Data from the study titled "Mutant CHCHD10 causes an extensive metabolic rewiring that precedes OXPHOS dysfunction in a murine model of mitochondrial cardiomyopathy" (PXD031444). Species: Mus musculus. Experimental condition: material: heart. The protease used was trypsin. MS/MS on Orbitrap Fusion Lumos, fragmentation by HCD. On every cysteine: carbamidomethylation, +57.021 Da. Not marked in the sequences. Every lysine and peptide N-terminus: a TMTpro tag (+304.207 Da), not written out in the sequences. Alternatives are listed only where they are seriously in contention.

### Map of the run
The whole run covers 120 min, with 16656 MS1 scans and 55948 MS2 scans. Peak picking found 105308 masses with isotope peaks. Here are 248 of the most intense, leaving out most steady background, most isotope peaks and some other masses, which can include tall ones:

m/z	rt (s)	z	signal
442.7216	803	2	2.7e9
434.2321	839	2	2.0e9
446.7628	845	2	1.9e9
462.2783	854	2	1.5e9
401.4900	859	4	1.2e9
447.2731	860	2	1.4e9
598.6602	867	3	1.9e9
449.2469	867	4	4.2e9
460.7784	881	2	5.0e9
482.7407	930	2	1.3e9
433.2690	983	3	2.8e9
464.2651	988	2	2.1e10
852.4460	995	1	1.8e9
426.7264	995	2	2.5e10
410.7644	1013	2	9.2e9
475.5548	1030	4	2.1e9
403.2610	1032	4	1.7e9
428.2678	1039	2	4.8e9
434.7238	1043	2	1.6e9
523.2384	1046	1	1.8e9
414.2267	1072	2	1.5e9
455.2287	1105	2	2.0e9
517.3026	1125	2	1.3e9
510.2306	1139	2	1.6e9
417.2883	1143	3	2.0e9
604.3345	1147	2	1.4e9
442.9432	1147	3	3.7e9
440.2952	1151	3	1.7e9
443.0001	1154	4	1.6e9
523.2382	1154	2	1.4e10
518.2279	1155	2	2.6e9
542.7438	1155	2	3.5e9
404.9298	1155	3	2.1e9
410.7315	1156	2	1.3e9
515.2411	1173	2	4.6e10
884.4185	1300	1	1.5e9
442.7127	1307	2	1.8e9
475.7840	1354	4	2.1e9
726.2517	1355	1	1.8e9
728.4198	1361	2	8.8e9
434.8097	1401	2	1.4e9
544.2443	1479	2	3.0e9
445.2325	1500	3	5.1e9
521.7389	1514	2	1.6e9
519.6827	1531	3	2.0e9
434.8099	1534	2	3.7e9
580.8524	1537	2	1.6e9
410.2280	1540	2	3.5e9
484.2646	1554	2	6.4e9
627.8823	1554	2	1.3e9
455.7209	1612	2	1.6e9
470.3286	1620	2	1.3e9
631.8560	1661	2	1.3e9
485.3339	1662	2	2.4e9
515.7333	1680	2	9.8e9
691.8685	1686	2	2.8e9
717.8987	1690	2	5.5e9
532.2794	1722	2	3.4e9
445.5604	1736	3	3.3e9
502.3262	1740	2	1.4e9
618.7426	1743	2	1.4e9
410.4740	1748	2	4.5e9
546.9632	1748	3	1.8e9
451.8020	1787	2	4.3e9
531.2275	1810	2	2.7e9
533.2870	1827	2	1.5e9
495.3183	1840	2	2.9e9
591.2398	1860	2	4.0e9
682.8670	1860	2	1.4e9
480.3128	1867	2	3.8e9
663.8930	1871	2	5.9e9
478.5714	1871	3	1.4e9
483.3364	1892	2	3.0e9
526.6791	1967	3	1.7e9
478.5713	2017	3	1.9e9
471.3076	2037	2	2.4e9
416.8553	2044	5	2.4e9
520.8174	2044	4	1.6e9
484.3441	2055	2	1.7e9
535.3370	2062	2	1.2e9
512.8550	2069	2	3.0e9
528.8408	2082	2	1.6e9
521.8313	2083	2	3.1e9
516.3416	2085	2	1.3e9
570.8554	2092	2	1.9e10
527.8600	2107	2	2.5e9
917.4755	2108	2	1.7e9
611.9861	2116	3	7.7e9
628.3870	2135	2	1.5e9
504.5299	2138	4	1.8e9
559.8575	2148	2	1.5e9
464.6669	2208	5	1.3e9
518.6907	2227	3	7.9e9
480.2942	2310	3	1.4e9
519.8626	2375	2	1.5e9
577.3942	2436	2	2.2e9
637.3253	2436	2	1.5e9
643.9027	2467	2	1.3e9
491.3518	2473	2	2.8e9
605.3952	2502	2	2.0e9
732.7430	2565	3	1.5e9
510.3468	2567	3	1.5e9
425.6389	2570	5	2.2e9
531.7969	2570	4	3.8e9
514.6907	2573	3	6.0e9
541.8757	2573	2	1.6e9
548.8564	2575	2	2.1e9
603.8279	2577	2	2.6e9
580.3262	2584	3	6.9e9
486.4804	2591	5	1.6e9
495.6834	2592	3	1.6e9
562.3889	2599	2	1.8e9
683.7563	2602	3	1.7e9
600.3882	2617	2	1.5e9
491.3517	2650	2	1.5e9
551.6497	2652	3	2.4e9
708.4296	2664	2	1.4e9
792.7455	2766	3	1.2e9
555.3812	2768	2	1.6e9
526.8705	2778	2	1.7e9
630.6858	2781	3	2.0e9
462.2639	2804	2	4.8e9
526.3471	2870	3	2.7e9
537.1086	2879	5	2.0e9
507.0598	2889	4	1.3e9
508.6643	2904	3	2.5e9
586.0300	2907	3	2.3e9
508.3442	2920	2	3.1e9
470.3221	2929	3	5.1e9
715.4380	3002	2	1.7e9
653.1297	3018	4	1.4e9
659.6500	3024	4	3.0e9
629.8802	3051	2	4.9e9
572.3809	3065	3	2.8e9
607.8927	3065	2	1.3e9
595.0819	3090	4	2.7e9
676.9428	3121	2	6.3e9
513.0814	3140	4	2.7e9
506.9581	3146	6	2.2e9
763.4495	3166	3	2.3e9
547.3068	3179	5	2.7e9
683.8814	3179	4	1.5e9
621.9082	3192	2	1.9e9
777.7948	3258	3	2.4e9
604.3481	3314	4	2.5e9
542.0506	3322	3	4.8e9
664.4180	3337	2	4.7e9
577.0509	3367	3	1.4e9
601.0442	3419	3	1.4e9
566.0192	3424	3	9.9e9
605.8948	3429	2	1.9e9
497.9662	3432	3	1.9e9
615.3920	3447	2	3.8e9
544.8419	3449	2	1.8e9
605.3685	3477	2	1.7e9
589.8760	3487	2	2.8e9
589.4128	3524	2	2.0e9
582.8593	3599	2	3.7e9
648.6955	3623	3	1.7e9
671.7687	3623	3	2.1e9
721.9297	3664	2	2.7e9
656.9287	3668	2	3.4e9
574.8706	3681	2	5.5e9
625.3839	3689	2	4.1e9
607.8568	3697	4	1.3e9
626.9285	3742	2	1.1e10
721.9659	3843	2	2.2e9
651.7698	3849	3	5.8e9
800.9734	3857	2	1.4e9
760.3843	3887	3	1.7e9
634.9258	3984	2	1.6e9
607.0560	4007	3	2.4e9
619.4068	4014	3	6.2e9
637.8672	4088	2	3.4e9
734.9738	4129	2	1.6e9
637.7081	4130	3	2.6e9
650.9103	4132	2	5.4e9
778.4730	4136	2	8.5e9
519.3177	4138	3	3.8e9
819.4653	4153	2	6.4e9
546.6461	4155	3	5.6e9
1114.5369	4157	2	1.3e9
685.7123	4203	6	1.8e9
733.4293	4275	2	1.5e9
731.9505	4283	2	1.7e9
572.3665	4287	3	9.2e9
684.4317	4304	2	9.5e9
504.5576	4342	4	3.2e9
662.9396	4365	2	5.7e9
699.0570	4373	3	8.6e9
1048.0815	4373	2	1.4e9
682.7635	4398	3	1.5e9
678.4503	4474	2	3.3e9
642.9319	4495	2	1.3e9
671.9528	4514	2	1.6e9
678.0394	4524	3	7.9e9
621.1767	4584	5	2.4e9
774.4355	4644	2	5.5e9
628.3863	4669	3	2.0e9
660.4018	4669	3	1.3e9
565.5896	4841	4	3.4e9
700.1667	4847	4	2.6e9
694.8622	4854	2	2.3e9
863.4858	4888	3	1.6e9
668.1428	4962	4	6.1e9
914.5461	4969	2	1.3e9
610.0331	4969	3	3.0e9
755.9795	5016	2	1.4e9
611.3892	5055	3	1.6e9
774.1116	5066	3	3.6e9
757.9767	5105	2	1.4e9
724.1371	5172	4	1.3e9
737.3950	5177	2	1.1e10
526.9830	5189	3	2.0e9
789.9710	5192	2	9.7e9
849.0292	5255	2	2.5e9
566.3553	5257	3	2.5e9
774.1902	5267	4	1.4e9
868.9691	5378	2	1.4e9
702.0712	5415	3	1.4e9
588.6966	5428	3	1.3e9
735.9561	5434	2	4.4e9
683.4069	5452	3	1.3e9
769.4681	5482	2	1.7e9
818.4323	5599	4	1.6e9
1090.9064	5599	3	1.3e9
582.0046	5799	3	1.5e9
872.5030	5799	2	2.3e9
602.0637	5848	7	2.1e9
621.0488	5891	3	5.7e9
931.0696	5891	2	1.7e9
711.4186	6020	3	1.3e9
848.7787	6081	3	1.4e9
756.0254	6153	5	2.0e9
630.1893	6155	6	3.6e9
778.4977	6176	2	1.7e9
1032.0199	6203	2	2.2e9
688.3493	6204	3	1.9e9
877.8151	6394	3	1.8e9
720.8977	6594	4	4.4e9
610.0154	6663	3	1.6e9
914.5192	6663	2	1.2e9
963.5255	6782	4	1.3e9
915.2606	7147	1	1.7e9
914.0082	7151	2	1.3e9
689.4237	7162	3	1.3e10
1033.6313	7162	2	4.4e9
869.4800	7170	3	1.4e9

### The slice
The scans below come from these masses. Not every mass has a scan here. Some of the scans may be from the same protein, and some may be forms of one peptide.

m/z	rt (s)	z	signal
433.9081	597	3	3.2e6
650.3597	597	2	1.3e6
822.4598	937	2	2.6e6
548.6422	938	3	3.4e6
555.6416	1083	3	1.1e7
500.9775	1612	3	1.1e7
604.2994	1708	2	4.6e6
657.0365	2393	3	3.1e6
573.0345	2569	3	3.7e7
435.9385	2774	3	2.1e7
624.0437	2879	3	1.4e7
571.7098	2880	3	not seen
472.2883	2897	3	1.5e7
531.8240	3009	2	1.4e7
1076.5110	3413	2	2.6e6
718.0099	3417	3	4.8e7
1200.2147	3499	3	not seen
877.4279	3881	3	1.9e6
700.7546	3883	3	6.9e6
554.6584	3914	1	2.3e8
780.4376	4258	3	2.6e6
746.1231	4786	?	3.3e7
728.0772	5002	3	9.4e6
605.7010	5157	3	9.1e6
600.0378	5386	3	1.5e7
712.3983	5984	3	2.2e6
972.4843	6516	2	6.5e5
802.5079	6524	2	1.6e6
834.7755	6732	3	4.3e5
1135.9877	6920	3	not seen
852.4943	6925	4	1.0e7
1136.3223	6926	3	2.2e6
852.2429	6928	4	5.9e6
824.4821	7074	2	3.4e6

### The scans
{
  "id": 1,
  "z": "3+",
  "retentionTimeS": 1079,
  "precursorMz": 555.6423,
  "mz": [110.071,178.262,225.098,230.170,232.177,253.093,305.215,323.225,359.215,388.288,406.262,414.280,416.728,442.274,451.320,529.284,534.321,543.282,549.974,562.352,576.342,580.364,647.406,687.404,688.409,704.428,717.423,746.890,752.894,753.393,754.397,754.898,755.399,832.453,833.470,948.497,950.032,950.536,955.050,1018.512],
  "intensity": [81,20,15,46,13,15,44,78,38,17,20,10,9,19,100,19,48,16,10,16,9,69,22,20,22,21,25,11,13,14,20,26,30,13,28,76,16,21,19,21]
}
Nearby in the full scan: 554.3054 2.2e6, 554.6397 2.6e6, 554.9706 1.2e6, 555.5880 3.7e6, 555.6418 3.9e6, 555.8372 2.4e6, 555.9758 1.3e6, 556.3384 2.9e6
Leading candidate: TQLGEDHEK
Chance of being right: 99%
Protein: Clustered mitochondria protein homolog (Cluh, Q5SW19)
Peaks accounted for:
immonium H	110.071
int DH-CO	225.098
int DH	253.093
whole tag	305.215
y3++	359.215
b1	406.262
y4++	416.728
y1	451.320
b2	534.321
b7++	543.282
y2-H2O	562.352
y2	580.364
b3	647.406
b4-NH3	687.404
b4	704.428
y3	717.423
y4	832.453
b5	833.470
b6	948.497
y6	1018.512

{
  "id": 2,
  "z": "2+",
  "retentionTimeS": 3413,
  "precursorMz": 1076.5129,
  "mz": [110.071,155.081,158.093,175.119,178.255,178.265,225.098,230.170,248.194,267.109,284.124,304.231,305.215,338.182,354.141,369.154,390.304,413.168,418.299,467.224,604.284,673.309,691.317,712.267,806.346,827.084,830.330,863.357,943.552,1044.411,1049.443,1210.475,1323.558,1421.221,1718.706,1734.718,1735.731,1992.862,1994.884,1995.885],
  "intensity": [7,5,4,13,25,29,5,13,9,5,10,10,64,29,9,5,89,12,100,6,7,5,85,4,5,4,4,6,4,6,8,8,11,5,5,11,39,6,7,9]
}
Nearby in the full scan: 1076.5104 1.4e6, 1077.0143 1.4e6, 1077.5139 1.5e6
Leading candidate: LPGEELCWGDSHEYR
Chance of being right: 99%
Protein: ADAMTS-like 5 (Adamtsl5, D3Z689)
Peaks accounted for:
immonium H	110.071
int PG	155.081
y1-NH3	158.093
y1	175.119
int SH	225.098
int HE	267.109
int PGE	284.124
whole tag	305.215
y2	338.182
int SHE	354.141
a1	390.304
int PGEE	413.168
b1	418.299
y3	467.224
y4	604.284
y5-H2O	673.309
y5	691.317
y6	806.346
y7	863.357
y8	1049.443
y14	1734.718

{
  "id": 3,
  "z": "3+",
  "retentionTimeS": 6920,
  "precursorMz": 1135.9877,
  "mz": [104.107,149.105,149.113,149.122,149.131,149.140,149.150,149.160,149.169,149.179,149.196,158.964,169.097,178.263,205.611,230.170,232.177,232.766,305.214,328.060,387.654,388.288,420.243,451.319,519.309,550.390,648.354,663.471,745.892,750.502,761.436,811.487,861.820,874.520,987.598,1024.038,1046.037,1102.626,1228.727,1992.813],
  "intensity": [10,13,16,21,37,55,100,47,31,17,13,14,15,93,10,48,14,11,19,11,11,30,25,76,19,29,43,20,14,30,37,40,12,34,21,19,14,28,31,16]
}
Leading candidate: DVEILLDSKPVSSWPAYFSIVK
Chance of being right: 99%
Protein: Laminin subunit alpha-4 (Lama4, P97927)
Peaks accounted for:
whole tag	305.214
b1	420.243
y1	451.319
b2	519.309
y2	550.390
b3	648.354
y3	663.471
y4	750.502
b4	761.436
b9++	811.487
b5	874.520
b6	987.598
b7	1102.626
y8	1228.727

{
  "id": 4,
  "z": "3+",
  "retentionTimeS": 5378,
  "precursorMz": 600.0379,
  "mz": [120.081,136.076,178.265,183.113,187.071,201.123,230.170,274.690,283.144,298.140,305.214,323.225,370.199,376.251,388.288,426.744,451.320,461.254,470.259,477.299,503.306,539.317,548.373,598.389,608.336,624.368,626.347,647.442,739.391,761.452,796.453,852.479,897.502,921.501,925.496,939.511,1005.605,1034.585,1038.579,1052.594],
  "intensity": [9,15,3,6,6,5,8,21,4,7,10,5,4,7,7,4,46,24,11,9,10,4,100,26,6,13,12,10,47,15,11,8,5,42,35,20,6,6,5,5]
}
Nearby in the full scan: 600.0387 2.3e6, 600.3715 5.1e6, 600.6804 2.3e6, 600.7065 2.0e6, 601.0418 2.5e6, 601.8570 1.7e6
Leading candidate: ATFDISLVVPK
Chance of being right: 99%
Protein: Puromycin-sensitive aminopeptidase (Npepps, Q11011)
Peaks accounted for:
immonium F	120.081
int IS-H2O	183.113
int IS	201.123
y2++	274.690
whole tag	305.214
b1	376.251
y1	451.320
b2	477.299
y2	548.373
b3	624.368
y3	647.442
b4	739.391
b5	852.479
b6-H2O	921.501
b6	939.511
b7-H2O	1034.585
b7	1052.594
Probable second peptide in the scan: SFSLGEIYFK/3 at m/z 600.35, with b2 539.317, y2 598.389, b3 626.347, y3 761.452, b5 796.453, b6 925.496, b7 1038.579

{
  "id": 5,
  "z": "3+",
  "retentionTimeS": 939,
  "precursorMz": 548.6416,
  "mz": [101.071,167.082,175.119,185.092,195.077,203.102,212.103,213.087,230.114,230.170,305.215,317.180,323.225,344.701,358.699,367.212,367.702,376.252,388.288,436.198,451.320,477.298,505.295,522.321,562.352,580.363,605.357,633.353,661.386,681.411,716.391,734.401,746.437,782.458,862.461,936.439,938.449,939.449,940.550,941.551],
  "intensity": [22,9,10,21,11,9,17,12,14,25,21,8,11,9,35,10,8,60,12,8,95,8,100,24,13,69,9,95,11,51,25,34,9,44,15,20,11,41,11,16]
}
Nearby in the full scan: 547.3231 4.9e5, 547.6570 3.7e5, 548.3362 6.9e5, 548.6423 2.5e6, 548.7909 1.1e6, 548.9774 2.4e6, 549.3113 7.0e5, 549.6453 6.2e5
Leading candidate: AEQTQTTEK
Chance of being right: 99%
Protein: Laminin subunit alpha-4 (Lama4, P97927)
Peaks accounted for:
immonium Q	101.071
int TT-H2O	185.092
int TT	203.102
int QT-H2O	212.103
int QT	230.114
whole tag	305.215
b1	376.252
y1	451.320
a2	477.298
b2	505.295
y2-H2O	562.352
y2	580.363
a3	605.357
b3	633.353
y3	681.411
b4-H2O	716.391
b4	734.401
y4	782.458
b5	862.461

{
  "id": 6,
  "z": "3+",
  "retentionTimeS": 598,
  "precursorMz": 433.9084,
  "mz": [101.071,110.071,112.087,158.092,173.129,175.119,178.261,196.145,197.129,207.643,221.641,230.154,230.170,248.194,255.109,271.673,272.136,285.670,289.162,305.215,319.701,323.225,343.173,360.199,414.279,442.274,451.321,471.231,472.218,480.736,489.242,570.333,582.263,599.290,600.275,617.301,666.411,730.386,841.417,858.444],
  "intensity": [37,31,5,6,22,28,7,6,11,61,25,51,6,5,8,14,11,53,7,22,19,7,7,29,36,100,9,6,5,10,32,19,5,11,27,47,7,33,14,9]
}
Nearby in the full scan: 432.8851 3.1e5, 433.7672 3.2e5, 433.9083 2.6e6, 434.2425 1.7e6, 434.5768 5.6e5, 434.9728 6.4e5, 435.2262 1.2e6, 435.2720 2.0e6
Leading candidate: HQLQEANR
Chance of being right: 99%
Protein: Clustered mitochondria protein homolog (Cluh, Q5SW19)
Peaks accounted for:
immonium Q	101.071
immonium H	110.071
immonium R-NH3	112.087
y1-NH3	158.092
y1	175.119
b1++	221.641
y2-NH3	272.136
b2++	285.670
y2	289.162
whole tag	305.215
y3-NH3	343.173
y3	360.199
a1	414.279
b1	442.274
y4-H2O	471.231
y4-NH3	472.218
y4	489.242
b2	570.333
y5-H2O	599.290
y5-NH3	600.275
y5	617.301
y6	730.386
y7-NH3	841.417
y7	858.444

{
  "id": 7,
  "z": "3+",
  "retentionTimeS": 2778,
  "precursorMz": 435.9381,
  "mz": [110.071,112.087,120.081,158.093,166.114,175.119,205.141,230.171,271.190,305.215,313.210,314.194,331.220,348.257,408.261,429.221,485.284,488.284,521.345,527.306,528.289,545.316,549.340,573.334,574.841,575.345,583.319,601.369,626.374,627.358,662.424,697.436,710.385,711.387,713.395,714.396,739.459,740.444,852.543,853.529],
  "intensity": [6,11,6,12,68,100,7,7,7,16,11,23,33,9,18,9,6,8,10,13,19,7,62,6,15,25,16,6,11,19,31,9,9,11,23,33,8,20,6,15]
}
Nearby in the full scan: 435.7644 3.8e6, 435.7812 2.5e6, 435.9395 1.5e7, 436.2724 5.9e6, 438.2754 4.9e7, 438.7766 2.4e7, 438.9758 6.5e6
Leading candidate: MILVVDRR
Chance of being right: 99%
Protein: Laminin subunit alpha-4 (Lama4, P97927)
Peaks accounted for:
immonium R-NH3	112.087
y1-NH3	158.093
y2++	166.114
y1	175.119
whole tag	305.215
y2-H2O	313.210
y2-NH3	314.194
y2	331.220
a1	408.261
y3-NH3	429.221
a2	521.345
y4-H2O	527.306
y4-NH3	528.289
y4	545.316
b2	549.340
y5-H2O	626.374
y5-NH3	627.358
b3	662.424
y6-H2O	739.459
y6-NH3	740.444
y7-H2O	852.543
y7-NH3	853.529

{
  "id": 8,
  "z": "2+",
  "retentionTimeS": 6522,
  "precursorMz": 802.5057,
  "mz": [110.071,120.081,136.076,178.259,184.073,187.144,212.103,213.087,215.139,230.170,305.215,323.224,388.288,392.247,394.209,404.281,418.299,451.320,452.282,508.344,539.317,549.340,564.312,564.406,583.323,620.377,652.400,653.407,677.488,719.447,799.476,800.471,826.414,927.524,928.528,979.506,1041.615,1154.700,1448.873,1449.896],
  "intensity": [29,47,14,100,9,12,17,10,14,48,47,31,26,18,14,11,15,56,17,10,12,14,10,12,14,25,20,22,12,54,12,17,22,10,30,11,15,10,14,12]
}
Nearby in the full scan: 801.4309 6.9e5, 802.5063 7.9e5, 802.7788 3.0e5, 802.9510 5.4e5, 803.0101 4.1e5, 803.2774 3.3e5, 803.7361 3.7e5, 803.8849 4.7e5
Leading candidate: SFLFQLLK
Chance of being right: 99%
Protein: Cyclin-dependent kinase 5 (Cdk5, P49615)
Peaks accounted for:
immonium F	120.081
whole tag	305.215
b1	392.247
y1	451.320
b2	539.317
y2	564.406
b3	652.400
y3	677.488
b4	799.476
b5	927.524

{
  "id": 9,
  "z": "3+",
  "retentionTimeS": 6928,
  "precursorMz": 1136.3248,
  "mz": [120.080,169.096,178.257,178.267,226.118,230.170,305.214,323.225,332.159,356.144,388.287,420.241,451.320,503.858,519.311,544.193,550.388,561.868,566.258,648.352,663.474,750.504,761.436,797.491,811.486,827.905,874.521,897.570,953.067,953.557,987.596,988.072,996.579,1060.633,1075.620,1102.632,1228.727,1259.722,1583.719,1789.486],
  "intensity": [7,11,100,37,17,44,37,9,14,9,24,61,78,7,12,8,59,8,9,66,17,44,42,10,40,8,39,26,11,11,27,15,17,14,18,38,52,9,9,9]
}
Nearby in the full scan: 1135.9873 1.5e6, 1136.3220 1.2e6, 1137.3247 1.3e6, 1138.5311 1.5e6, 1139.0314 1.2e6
Leading candidate: DVEILLDSKPVSSWPAYFSIVK selected as M+1
Chance of being right: 99%
Protein: Laminin subunit alpha-4 (Lama4, P97927)
Peaks accounted for:
immonium F	120.080
int PA	169.096
whole tag	305.214
int PAY	332.159
b1	420.241
y1	451.320
b2	519.311
y2	550.388
int PAYFS	566.258
b3	648.352
y3	663.474
y4	750.504
b4	761.436
b9++	811.486
b5	874.521
y5	897.570
b12++	953.067
b6	987.596
b13-NH3++	988.072
b13++	996.579
y6	1060.633
b7	1102.632
y8	1228.727

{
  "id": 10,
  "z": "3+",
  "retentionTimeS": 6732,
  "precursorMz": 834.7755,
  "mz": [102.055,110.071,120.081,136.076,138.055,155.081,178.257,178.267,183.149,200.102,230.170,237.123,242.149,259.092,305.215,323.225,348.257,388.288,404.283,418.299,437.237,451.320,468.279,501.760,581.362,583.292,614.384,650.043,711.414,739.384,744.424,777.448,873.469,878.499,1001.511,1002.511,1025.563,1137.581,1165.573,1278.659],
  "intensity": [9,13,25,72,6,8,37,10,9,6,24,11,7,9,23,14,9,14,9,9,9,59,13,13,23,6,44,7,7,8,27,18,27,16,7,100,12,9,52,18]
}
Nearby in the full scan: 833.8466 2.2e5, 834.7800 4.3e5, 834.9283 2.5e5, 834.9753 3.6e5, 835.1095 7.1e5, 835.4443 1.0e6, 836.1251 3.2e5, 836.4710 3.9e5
Leading candidate: YLYEEYLQAFTYYK
Chance of being right: 99%
Protein: ATP-binding cassette sub-family D member 3 (Abcd3, P55096)
Peaks accounted for:
immonium E	102.055
immonium F	120.081
immonium Y	136.076
int QA	200.102
int LQ	242.149
int EE	259.092
whole tag	305.215
y1	451.320
b1	468.279
b2	581.362
y2	614.384
b3	744.424
y3	777.448
b4	873.469
y4	878.499
b5	1002.511
y5	1025.563
a6	1137.581
b6	1165.573
b7	1278.659

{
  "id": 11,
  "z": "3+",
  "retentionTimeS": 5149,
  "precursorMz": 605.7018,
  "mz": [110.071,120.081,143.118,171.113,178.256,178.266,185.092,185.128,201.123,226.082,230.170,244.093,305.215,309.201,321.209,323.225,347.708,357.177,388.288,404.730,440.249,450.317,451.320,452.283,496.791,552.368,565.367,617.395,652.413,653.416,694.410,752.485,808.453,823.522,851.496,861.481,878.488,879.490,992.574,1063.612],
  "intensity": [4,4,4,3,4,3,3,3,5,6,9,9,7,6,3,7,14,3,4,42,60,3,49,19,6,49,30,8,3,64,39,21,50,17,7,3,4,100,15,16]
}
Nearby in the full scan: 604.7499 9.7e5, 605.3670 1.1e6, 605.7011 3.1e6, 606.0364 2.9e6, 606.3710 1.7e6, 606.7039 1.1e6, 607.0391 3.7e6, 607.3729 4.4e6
Leading candidate: FLENALAVTTK
Chance of being right: 99%
Protein: Clustered mitochondria protein homolog (Cluh, Q5SW19)
Peaks accounted for:
immonium F	120.081
int AV-CO	143.118
int AV	171.113
int AL	185.128
int VT	201.123
int EN-H2O	226.082
int EN	244.093
whole tag	305.215
int LEN	357.177
y1	451.320
b1	452.283
y2	552.368
b2	565.367
y3	653.416
b3	694.410
y4	752.485
b4	808.453
y5	823.522
a5	851.496
b5-H2O	861.481
b5	879.490
b6	992.574
b7	1063.612

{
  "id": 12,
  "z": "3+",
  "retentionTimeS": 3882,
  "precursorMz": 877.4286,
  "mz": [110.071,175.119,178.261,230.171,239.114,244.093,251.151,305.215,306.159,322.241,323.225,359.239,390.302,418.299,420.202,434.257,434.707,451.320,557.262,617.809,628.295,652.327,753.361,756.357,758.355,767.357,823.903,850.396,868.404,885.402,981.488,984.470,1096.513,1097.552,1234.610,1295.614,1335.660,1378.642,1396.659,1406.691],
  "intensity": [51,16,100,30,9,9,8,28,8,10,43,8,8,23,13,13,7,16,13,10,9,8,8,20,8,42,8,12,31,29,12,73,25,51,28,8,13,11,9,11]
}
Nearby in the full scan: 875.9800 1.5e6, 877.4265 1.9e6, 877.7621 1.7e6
Leading candidate: ESMDTIDQATHLVEQAHNMR
Chance of being right: 99%
Protein: Laminin subunit alpha-4 (Lama4, P97927)
Peaks accounted for:
immonium H	110.071
y1	175.119
int TH	239.114
int DQ	244.093
int HL	251.151
whole tag	305.215
y2	306.159
y3	420.202
b1	434.257
y4	557.262
y10++	617.809
y5	628.295
b3	652.327
y6	756.357
b11-H2O++	758.355
b4	767.357
b12++	823.903
b5-H2O	850.396
b5	868.404
y7	885.402
b6	981.488
y8	984.470
b7	1096.513
y9	1097.552
y10	1234.610
b9	1295.614
y11	1335.660
b10-H2O	1378.642
b10	1396.659
y12	1406.691

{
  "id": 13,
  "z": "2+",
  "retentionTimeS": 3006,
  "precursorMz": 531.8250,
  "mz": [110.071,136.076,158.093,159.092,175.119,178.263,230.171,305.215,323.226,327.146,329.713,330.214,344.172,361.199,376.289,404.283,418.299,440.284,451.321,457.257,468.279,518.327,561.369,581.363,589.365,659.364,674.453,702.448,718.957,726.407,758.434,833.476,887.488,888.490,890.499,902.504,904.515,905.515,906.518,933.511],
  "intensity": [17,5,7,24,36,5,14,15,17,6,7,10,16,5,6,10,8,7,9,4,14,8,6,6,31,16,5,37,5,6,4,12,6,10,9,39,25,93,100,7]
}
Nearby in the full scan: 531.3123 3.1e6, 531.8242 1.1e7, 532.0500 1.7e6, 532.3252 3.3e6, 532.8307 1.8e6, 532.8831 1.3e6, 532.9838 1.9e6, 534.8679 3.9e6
Leading candidate: VGGALWR
Chance of being right: 99%
Protein: Laminin subunit alpha-4 (Lama4, P97927)
Peaks accounted for:
y1-NH3	158.093
immonium W	159.092
y1	175.119
whole tag	305.215
y2-NH3	344.172
y2	361.199
a1	376.289
b1	404.283
y3-NH3	457.257
b3	518.327
a4	561.369
b4	589.365
y6	659.364
a5	674.453
b5	702.448

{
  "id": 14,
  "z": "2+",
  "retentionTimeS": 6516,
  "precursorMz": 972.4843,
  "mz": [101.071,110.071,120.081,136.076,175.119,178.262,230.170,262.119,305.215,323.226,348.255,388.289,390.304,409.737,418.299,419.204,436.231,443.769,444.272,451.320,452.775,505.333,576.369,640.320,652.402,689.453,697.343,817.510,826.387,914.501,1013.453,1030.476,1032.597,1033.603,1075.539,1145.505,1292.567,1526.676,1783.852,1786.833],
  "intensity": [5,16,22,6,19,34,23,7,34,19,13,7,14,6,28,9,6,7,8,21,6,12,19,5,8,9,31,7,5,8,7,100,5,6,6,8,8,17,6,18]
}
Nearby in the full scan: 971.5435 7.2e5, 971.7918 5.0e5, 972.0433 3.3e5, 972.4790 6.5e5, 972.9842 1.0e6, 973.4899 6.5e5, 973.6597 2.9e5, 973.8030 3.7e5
Leading candidate: ISFFDGFEGGFNFR
Chance of being right: 99%
Protein: Laminin subunit alpha-4 (Lama4, P97927)
Peaks accounted for:
immonium F	120.081
y1	175.119
int FN	262.119
whole tag	305.215
a1	390.304
b1	418.299
y3-NH3	419.204
y3	436.231
b2	505.333
y5	640.320
b3	652.402
y6	697.343
y7	826.387
b5	914.501
y9-NH3	1013.453
y9	1030.476
y10	1145.505
y11	1292.567
y13	1526.676
Probable second peptide in the scan: ISALQSAGVVVSM[Oxidation]SPAQLGTTIYKEFEK/4 at m/z 971.55, with y1 451.320, b3 576.369, b4 689.453, b5 817.510, b8 1032.597

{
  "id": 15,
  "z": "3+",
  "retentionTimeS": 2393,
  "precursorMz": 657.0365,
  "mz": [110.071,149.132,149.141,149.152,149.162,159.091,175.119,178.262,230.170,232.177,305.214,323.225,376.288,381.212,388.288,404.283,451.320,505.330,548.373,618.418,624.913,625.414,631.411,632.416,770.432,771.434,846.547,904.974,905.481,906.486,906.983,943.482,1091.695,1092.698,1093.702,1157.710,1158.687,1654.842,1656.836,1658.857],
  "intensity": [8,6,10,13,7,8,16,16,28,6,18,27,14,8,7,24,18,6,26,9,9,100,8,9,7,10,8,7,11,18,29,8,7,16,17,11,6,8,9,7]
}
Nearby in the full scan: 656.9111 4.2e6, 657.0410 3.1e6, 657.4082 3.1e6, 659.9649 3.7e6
Leading candidate: VKWCAVGQQER
Chance of being right: 60%
Protein: Inhibitor of carbonic anhydrase (Inhca, Q9DBD0), if the peptide is right
Peaks accounted for:
immonium W	159.091
y1	175.119
whole tag	305.214
a1	376.288
b1	404.283

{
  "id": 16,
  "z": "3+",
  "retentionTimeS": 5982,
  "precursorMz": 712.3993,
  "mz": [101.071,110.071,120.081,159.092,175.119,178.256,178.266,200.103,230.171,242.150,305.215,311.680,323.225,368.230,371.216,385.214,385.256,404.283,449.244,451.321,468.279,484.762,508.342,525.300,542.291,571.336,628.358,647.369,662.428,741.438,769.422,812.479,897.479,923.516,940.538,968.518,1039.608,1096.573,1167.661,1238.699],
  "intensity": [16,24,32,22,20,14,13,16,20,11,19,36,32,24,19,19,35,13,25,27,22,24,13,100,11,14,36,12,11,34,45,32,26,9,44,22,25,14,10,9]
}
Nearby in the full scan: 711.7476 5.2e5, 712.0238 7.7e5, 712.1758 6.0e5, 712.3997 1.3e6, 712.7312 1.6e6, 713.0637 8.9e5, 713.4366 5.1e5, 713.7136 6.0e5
Leading candidate: YGPFQAQVQALGWPLR
Chance of being right: 99%
Protein: ADAMTS-like 5 (Adamtsl5, D3Z689)
Peaks accounted for:
immonium Q	101.071
immonium F	120.081
immonium W	159.092
y1	175.119
int QA	200.103
int ALG	242.150
whole tag	305.215
y3-NH3	368.230
y3	385.256
b1	468.279
b2	525.300
y4	571.336
y5	628.358
y6	741.438
b4	769.422
y7	812.479
b5	897.479
y8-NH3	923.516
y8	940.538
b6	968.518
y9	1039.608
b7	1096.573
y10	1167.661
y11	1238.699

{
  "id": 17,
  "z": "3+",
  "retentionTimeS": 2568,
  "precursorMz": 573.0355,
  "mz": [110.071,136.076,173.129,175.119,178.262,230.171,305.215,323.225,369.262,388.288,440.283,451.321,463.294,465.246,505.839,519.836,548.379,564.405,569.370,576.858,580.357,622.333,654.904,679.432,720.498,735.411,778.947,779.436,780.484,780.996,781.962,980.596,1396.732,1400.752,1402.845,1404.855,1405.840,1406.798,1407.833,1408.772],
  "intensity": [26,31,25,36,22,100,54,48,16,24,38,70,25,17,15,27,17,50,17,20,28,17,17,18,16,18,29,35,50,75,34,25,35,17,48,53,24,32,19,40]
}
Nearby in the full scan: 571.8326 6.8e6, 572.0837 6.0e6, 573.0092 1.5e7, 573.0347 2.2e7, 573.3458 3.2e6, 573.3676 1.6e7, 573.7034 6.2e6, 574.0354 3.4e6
Leading candidate: KGMLVEK
Chance of being right: 99%
Protein: Laminin subunit alpha-4 (Lama4, P97927)
Peaks accounted for:
whole tag	305.215
b1++	369.262
y1	451.321
b3++	463.294
b4++	519.836
b5++	569.370
y3	679.432

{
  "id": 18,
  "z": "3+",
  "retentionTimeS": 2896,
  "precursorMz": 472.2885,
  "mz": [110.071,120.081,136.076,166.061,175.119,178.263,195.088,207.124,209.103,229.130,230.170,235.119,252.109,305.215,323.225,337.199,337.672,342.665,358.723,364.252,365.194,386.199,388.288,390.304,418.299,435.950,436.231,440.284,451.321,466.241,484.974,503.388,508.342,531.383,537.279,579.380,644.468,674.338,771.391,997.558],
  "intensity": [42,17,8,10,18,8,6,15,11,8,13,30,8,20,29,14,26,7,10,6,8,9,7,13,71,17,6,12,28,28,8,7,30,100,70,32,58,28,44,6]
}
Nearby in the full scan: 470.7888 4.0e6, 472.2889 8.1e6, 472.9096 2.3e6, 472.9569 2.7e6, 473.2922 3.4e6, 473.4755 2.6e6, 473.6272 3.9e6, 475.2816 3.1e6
Leading candidate: LLLPHAGYAR
Chance of being right: 99%
Protein: ADAMTS-like 5 (Adamtsl5, D3Z689)
Peaks accounted for:
immonium H	110.071
immonium Y	136.076
y1	175.119
int PH-CO	207.124
int HA	209.103
y2-NH3	229.130
int PH	235.119
whole tag	305.215
y6++	337.672
y7++	386.199
a1	390.304
b1	418.299
y4	466.241
a2	503.388
b2	531.383
y5	537.279
b3	644.468
y6	674.338
y7	771.391
y9	997.558

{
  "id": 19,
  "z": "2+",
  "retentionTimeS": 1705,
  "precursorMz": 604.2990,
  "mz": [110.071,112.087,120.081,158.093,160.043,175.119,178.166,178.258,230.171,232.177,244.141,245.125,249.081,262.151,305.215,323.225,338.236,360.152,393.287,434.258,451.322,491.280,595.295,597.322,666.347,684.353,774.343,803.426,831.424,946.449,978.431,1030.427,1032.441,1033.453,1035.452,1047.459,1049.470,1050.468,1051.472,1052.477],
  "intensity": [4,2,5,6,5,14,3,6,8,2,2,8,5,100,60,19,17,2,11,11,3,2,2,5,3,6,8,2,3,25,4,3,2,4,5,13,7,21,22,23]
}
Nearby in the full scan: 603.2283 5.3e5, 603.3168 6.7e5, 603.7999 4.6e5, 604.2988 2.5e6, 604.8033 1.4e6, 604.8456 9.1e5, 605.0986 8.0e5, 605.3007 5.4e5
Leading candidate: EYSFDSR
Chance of being right: 99%
Protein: Clustered mitochondria protein homolog (Cluh, Q5SW19)
Peaks accounted for:
immonium R-NH3	112.087
immonium F	120.081
y1-NH3	158.093
y1	175.119
y2-H2O	244.141
y2-NH3	245.125
y2	262.151
whole tag	305.215
y3-NH3	360.152
b1	434.258
p-H2O++	595.295
b2	597.322
b3-H2O	666.347
b3	684.353
y6	774.343
a4	803.426
b4	831.424
b5	946.449

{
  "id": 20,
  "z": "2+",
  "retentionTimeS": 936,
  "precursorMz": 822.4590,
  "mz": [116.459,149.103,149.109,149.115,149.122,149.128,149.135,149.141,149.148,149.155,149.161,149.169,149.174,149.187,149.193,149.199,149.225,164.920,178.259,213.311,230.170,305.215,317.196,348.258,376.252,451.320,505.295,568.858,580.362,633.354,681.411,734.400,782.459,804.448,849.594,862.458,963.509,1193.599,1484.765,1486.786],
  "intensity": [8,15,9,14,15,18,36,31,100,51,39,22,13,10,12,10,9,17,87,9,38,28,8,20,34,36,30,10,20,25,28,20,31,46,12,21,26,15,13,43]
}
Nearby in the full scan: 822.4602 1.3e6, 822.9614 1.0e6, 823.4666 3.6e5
The same neutral mass as scan 5, at another charge and at about the same time. Shared peaks include scan 5's b2, b3, b4, b5, y1, y2, y3 and y4.
Leading candidate: AEQTQTTEK
Chance of being right: 99%
Protein: Laminin subunit alpha-4 (Lama4, P97927)
Peaks accounted for:
whole tag	305.215
a1	348.258
b1	376.252
y1	451.320
b2	505.295
y2	580.362
b3	633.354
y3	681.411
b4	734.400
y4	782.459
b5	862.458
b6	963.509
b8	1193.599

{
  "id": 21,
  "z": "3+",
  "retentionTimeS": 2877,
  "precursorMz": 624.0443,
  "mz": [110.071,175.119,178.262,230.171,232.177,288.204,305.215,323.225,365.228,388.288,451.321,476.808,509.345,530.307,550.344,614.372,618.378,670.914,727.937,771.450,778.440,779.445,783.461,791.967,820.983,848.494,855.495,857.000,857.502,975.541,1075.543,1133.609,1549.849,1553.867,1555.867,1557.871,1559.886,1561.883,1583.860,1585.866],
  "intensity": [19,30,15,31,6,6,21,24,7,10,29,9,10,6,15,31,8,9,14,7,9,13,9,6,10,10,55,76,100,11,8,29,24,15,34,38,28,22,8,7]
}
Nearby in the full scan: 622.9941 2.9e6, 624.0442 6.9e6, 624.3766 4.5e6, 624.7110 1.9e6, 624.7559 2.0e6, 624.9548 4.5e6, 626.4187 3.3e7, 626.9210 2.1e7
Leading candidate: KGTGFQLNQLR
Chance of being right: 99%
Protein: Inhibitor of carbonic anhydrase (Inhca, Q9DBD0)
Peaks accounted for:
y1	175.119
y2	288.204
whole tag	305.215
b4++	476.808
y4	530.307
b5++	550.344
b6++	614.372
b7++	670.914
b8++	727.937
y6	771.450
b9++	791.967
y8	975.541
y10	1133.609

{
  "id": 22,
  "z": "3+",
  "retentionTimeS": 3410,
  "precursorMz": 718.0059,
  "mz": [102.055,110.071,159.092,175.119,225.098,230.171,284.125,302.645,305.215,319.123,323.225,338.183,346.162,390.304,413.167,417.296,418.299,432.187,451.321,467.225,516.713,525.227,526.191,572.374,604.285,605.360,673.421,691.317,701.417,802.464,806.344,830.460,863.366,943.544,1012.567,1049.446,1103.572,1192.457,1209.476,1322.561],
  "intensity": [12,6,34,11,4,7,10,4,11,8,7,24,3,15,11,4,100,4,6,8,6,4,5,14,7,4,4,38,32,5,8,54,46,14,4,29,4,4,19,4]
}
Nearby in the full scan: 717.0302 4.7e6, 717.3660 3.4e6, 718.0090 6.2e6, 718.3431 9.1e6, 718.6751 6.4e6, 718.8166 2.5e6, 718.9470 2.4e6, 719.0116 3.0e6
Same neutral mass as scan 2, at another charge and at about the same time. Shared peaks include scan 2's y1, y2, y3, y4, y5, y6, y7 and y8.
Leading candidate: LPGEELCWGDSHEYR
Chance of being right: 99%
Protein: ADAMTS-like 5 (Adamtsl5, D3Z689)
Peaks accounted for:
immonium E	102.055
immonium H	110.071
immonium W	159.092
y1	175.119
int SH	225.098
int PGE	284.125
y4++	302.645
whole tag	305.215
y2	338.183
y5++	346.162
a1	390.304
int PGEE	413.167
b1	418.299
y7++	432.187
y3	467.225
y8-NH3++	516.713
y8++	525.227
b3	572.374
y4	604.285
a4	673.421
y5	691.317
b4	701.417
a5	802.464
y6	806.344
b5	830.460
y7	863.366
b6	943.544
y8	1049.446
b7	1103.572
y9-NH3	1192.457
y9	1209.476
y10	1322.561

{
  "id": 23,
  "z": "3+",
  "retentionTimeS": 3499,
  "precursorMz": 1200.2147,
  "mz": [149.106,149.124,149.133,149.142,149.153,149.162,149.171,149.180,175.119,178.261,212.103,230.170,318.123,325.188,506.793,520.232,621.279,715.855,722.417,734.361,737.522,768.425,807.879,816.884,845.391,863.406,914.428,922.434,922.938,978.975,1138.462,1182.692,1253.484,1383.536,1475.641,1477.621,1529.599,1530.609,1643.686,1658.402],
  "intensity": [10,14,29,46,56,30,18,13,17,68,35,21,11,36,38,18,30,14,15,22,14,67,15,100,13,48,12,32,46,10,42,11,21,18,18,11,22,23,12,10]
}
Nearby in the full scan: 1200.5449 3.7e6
Leading candidate: KCDCSGNSDPNLIFEDCDEITGQCR
Chance of being right: 99%
Protein: Laminin subunit alpha-4 (Lama4, P97927)
Peaks accounted for:
y1	175.119
int PN	212.103
y2-NH3	318.123
int PNL	325.188
b3++	506.793
y4	520.232
y5	621.279
b7++	715.855
y6	734.361
b1	737.522
b9-H2O++	807.879
b9++	816.884
y7-H2O	845.391
y7	863.406
b11++	922.434
b11++ isotope	922.938
b12++	978.975
y9	1138.462
y10	1253.484
y12	1529.599
y12 isotope	1530.609

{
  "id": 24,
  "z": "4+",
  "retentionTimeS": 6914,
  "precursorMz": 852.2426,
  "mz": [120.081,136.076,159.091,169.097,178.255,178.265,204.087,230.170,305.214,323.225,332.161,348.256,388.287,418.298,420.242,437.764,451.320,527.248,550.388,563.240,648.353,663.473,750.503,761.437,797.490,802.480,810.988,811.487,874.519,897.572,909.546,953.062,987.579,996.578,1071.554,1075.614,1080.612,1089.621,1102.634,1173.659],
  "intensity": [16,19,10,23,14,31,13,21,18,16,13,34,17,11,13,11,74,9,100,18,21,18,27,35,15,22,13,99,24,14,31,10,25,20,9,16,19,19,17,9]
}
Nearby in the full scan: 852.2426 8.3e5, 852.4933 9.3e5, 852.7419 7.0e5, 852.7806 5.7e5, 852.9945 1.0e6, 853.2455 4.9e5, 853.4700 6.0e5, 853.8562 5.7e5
Same neutral mass as scan 3, in a different charge state and at about the same time. Recurring here: scan 3's b4, b5, b7, b9++, y1, y2, y3 and y4.
Leading candidate: DVEILLDSKPVSSWPAYFSIVK
Chance of being right: 99%
Protein: Laminin subunit alpha-4 (Lama4, P97927)
Peaks accounted for:
immonium F	120.081
immonium Y	136.076
immonium W	159.091
int PA	169.097
whole tag	305.214
int PAY	332.161
b1	420.242
y1	451.320
y2	550.388
b3	648.353
y3	663.473
y4	750.503
b4	761.437
b9-H2O++	802.480
b9++	811.487
b5	874.519
y5	897.572
b11++	909.546
b12++	953.062
b13-H2O++	987.579
b13++	996.578
b14-H2O++	1080.612
b14++	1089.621
b7	1102.634
b16++	1173.659

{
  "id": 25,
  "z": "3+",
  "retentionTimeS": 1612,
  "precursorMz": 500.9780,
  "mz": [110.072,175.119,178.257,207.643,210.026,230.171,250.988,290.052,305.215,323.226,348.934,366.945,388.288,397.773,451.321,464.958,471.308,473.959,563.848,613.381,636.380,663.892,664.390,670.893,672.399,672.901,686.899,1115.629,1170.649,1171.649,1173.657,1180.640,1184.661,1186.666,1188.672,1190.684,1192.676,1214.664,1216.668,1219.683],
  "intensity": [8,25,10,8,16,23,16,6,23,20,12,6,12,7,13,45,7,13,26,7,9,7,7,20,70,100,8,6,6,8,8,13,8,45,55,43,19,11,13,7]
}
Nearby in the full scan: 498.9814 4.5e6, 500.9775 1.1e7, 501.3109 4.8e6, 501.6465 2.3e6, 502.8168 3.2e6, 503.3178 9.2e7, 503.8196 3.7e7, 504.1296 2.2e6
Leading candidate: GKFGQVTR
Chance of being right: 90%
Protein: Laminin subunit alpha-4 (Lama4, P97927)
Peaks accounted for:
y1	175.119
whole tag	305.215
b2++	397.773
b3++	471.308
b5++	563.848
b6++	613.381

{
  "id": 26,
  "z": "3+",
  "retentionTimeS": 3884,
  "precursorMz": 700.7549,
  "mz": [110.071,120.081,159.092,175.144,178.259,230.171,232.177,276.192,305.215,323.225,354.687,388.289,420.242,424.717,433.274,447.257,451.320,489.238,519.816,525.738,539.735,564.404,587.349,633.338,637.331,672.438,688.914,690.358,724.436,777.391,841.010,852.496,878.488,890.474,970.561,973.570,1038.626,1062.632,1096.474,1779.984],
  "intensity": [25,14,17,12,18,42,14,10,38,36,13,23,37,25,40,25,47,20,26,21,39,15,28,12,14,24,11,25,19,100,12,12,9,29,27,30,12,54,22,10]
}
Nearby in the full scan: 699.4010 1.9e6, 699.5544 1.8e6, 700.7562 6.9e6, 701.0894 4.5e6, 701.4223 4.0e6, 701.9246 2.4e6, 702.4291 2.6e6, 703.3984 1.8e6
Leading candidate: DWKPLQCLK
Chance of being right: 99%
Protein: Clustered mitochondria protein homolog (Cluh, Q5SW19)
Peaks accounted for:
immonium W	159.092
whole tag	305.215
b1	420.242
y1	451.320
b3++	519.816
y2	564.404
b6++	688.914
y3	724.436
y8++	841.010
y4	852.496
b3	1038.626
y6	1062.632

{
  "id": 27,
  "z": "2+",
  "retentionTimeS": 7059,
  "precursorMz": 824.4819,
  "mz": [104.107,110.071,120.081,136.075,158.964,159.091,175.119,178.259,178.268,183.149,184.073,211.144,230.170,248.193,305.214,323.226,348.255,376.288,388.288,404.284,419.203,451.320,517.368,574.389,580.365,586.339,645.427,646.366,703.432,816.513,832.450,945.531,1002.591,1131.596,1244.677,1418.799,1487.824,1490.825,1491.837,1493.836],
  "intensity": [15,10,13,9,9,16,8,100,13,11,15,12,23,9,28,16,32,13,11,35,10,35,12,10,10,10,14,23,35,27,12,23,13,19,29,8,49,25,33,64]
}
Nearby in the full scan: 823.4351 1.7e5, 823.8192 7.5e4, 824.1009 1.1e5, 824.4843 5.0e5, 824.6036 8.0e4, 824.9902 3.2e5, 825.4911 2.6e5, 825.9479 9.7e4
Leading candidate: VLGELWPLFGGR
Chance of being right: 99%
Protein: ATP-binding cassette sub-family D member 3 (Abcd3, P55096)
Peaks accounted for:
immonium F	120.081
immonium W	159.091
y1	175.119
whole tag	305.214
a1	376.288
b1	404.284
y4-NH3	419.203
b2	517.368
b3	574.389
y6	646.366
b4	703.432
b5	816.513
y7	832.450
y8	945.531
b6	1002.591
y10	1131.596
y11	1244.677

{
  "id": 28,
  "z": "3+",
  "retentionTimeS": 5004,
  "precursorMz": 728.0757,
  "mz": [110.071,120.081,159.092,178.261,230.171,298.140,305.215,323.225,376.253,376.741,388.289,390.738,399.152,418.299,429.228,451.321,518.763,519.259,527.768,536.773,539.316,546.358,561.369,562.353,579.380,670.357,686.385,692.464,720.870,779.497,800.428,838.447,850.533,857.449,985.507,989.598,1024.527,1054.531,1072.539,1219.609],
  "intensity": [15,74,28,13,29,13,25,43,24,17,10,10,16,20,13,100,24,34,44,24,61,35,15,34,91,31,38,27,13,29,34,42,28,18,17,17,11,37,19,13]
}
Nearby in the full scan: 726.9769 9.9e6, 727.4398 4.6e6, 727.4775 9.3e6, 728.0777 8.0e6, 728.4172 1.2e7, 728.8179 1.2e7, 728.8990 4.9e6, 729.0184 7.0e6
Leading candidate: AYFNGQSFIASIQK
Chance of being right: 99%
Protein: Laminin subunit alpha-4 (Lama4, P97927)
Peaks accounted for:
immonium F	120.081
whole tag	305.215
b1	376.253
y1	451.321
b2	539.316
y2-H2O	561.369
y2-NH3	562.353
y2	579.380
b3	686.385
y3	692.464
y4	779.497
b4	800.428
y5	850.533
b5	857.449
b6	985.507
b7-H2O	1054.531
b7	1072.539
b8	1219.609
Probable second peptide in the scan: MYAPAWVAPEALQK/3 at m/z 728.41, with b3 670.357, b5 838.447, y6 989.598, b6 1024.527

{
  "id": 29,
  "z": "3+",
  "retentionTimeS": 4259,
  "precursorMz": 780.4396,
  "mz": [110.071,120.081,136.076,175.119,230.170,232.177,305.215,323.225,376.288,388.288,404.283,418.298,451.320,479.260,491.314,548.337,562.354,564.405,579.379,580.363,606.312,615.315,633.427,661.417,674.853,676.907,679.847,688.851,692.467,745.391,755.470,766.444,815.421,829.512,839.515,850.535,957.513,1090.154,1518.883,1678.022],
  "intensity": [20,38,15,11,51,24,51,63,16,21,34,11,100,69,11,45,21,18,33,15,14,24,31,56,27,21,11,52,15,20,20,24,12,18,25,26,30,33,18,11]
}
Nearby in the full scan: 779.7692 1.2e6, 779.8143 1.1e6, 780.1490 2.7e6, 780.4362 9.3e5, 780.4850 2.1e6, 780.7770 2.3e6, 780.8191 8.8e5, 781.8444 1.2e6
Compared with scan 28, the neutral mass is about 157.09 Da heavier. Shared peaks include scan 28's y1, y2, y3 and y5. Shifted by that mass: that scan's b4 to 957.513 (b5 here).
Leading candidate: RAYFN[Deamidated]GQSFIASIQK
Chance of being right: 95%
Protein: Laminin subunit alpha-4 (Lama4, P97927)
Peaks accounted for:
immonium F	120.081
immonium Y	136.076
whole tag	305.215
y1	451.320
b5++	479.260
y2-NH3	562.354
y2	579.379
b8-H2O++	606.312
b8++	615.315
b9-H2O++	679.847
b9++	688.851
y3	692.467
b10++	745.391
b12-H2O++	815.421
y5	850.535
b5	957.513

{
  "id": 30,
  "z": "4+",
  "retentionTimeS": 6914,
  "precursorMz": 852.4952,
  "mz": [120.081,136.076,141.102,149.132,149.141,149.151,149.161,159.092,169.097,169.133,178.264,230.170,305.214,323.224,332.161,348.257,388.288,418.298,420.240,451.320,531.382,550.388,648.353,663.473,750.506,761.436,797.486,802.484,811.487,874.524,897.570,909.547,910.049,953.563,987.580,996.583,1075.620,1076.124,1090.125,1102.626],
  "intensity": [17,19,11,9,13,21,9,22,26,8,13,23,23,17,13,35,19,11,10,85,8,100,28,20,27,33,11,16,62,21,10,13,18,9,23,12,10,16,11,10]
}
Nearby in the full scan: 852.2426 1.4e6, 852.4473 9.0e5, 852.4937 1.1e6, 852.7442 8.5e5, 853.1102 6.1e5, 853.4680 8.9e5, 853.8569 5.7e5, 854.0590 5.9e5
Leading candidate: DVEILLDSKPVSSWPAYFSIVK selected as M+1
Chance of being right: 99%
Protein: Laminin subunit alpha-4 (Lama4, P97927)
Peaks accounted for:
immonium F	120.081
immonium Y	136.076
int PA-CO	141.102
immonium W	159.092
int PA	169.097
whole tag	305.214
int PAY	332.161
b1	420.240
y1	451.320
y2	550.388
b3	648.353
y3	663.473
y4	750.506
b4	761.436
b9-H2O++	802.484
b9++	811.487
b5	874.524
y5	897.570
b11++	909.547
b11++ isotope	910.049
b13-H2O++	987.580
b13++	996.583
b7	1102.626

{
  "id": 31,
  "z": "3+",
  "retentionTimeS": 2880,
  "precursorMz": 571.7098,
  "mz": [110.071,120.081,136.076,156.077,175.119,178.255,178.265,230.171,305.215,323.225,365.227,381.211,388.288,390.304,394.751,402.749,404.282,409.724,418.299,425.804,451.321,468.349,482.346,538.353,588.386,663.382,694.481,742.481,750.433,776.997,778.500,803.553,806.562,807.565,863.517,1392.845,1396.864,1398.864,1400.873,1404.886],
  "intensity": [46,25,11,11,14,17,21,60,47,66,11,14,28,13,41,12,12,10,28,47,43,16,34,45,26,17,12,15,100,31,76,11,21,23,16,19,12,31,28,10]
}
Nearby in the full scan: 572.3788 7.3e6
Leading candidate: LKIPDSK
Chance of being right: 99%
Protein: U8 snoRNA-decapping enzyme (Nudt16, Q6P3D0)
Peaks accounted for:
whole tag	305.215
a1	390.304
b1	418.299
b2++	425.804
y1	451.321
b3++	482.346
y2	538.353
b5++	588.386
y4	750.433
y5	863.517

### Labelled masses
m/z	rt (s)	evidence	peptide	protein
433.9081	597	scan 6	HQLQEANR	Cluh
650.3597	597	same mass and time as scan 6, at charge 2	HQLQEANR	Cluh
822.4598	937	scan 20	AEQTQTTEK	Lama4
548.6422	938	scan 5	AEQTQTTEK	Lama4
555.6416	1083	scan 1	TQLGEDHEK	Cluh
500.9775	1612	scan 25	GKFGQVTR	Lama4
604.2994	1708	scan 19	EYSFDSR	Cluh
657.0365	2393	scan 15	VKWCAVGQQER (uncertain)	Inhca, if the peptide is right
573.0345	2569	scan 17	KGMLVEK	Lama4
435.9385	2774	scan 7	MILVVDRR	Lama4
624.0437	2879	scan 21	KGTGFQLNQLR	Inhca
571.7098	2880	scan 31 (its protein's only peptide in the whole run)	LKIPDSK	Nudt16 (rests on one peptide)
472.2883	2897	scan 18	LLLPHAGYAR	Adamtsl5
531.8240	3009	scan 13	VGGALWR	Lama4
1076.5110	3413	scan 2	LPGEELCWGDSHEYR	Adamtsl5
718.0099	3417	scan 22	LPGEELCWGDSHEYR	Adamtsl5
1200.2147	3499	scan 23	KCDCSGNSDPNLIFEDCDEITGQCR	Lama4
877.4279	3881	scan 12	ESMDTIDQATHLVEQAHNMR	Lama4
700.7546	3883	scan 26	DWKPLQCLK	Cluh
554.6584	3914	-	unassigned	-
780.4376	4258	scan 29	RAYFN[Deamidated]GQSFIASIQK	Lama4
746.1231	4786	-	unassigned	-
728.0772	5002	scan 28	AYFNGQSFIASIQK	Lama4
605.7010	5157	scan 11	FLENALAVTTK	Cluh
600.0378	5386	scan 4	ATFDISLVVPK	Npepps
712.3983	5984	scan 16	YGPFQAQVQALGWPLR	Adamtsl5
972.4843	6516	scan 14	ISFFDGFEGGFNFR	Lama4
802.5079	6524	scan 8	SFLFQLLK	Cdk5
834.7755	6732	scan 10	YLYEEYLQAFTYYK	Abcd3
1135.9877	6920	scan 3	DVEILLDSKPVSSWPAYFSIVK	Lama4
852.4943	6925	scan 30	DVEILLDSKPVSSWPAYFSIVK selected as M+1	Lama4
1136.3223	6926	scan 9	DVEILLDSKPVSSWPAYFSIVK selected as M+1	Lama4
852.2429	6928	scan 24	DVEILLDSKPVSSWPAYFSIVK	Lama4
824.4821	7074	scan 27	VLGELWPLFGGR	Abcd3

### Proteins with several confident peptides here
- Scans 1, 6, 11, 19 and 26: 5 peptides of Clustered mitochondria protein homolog (Cluh, Q5SW19). These scans cover residues 208-216, 947-953, 1128-1138, 1180-1188 and 1266-1273 of its 1315 residues.
- Scans 2, 16, 18 and 22: 3 peptides of ADAMTS-like 5 (Adamtsl5, D3Z689). These scans cover residues 76-90, 316-331 and 457-466 of its 485 residues.
- Scans 3, 5, 7, 9, 12, 13, 14, 17, 20, 23, 24, 25, 28, 29 and 30: 11 peptides of Laminin subunit alpha-4 (Lama4, P97927). These scans cover residues 186-210, 359-385, 691-697, 909-930, 1062-1069, 1144-1151, 1231-1259 and 1338-1346 of its 1816 residues.
- Scans 10 and 27: 2 peptides of ATP-binding cassette sub-family D member 3 (Abcd3, P55096). These scans cover residues 161-174 and 485-496 of its 659 residues.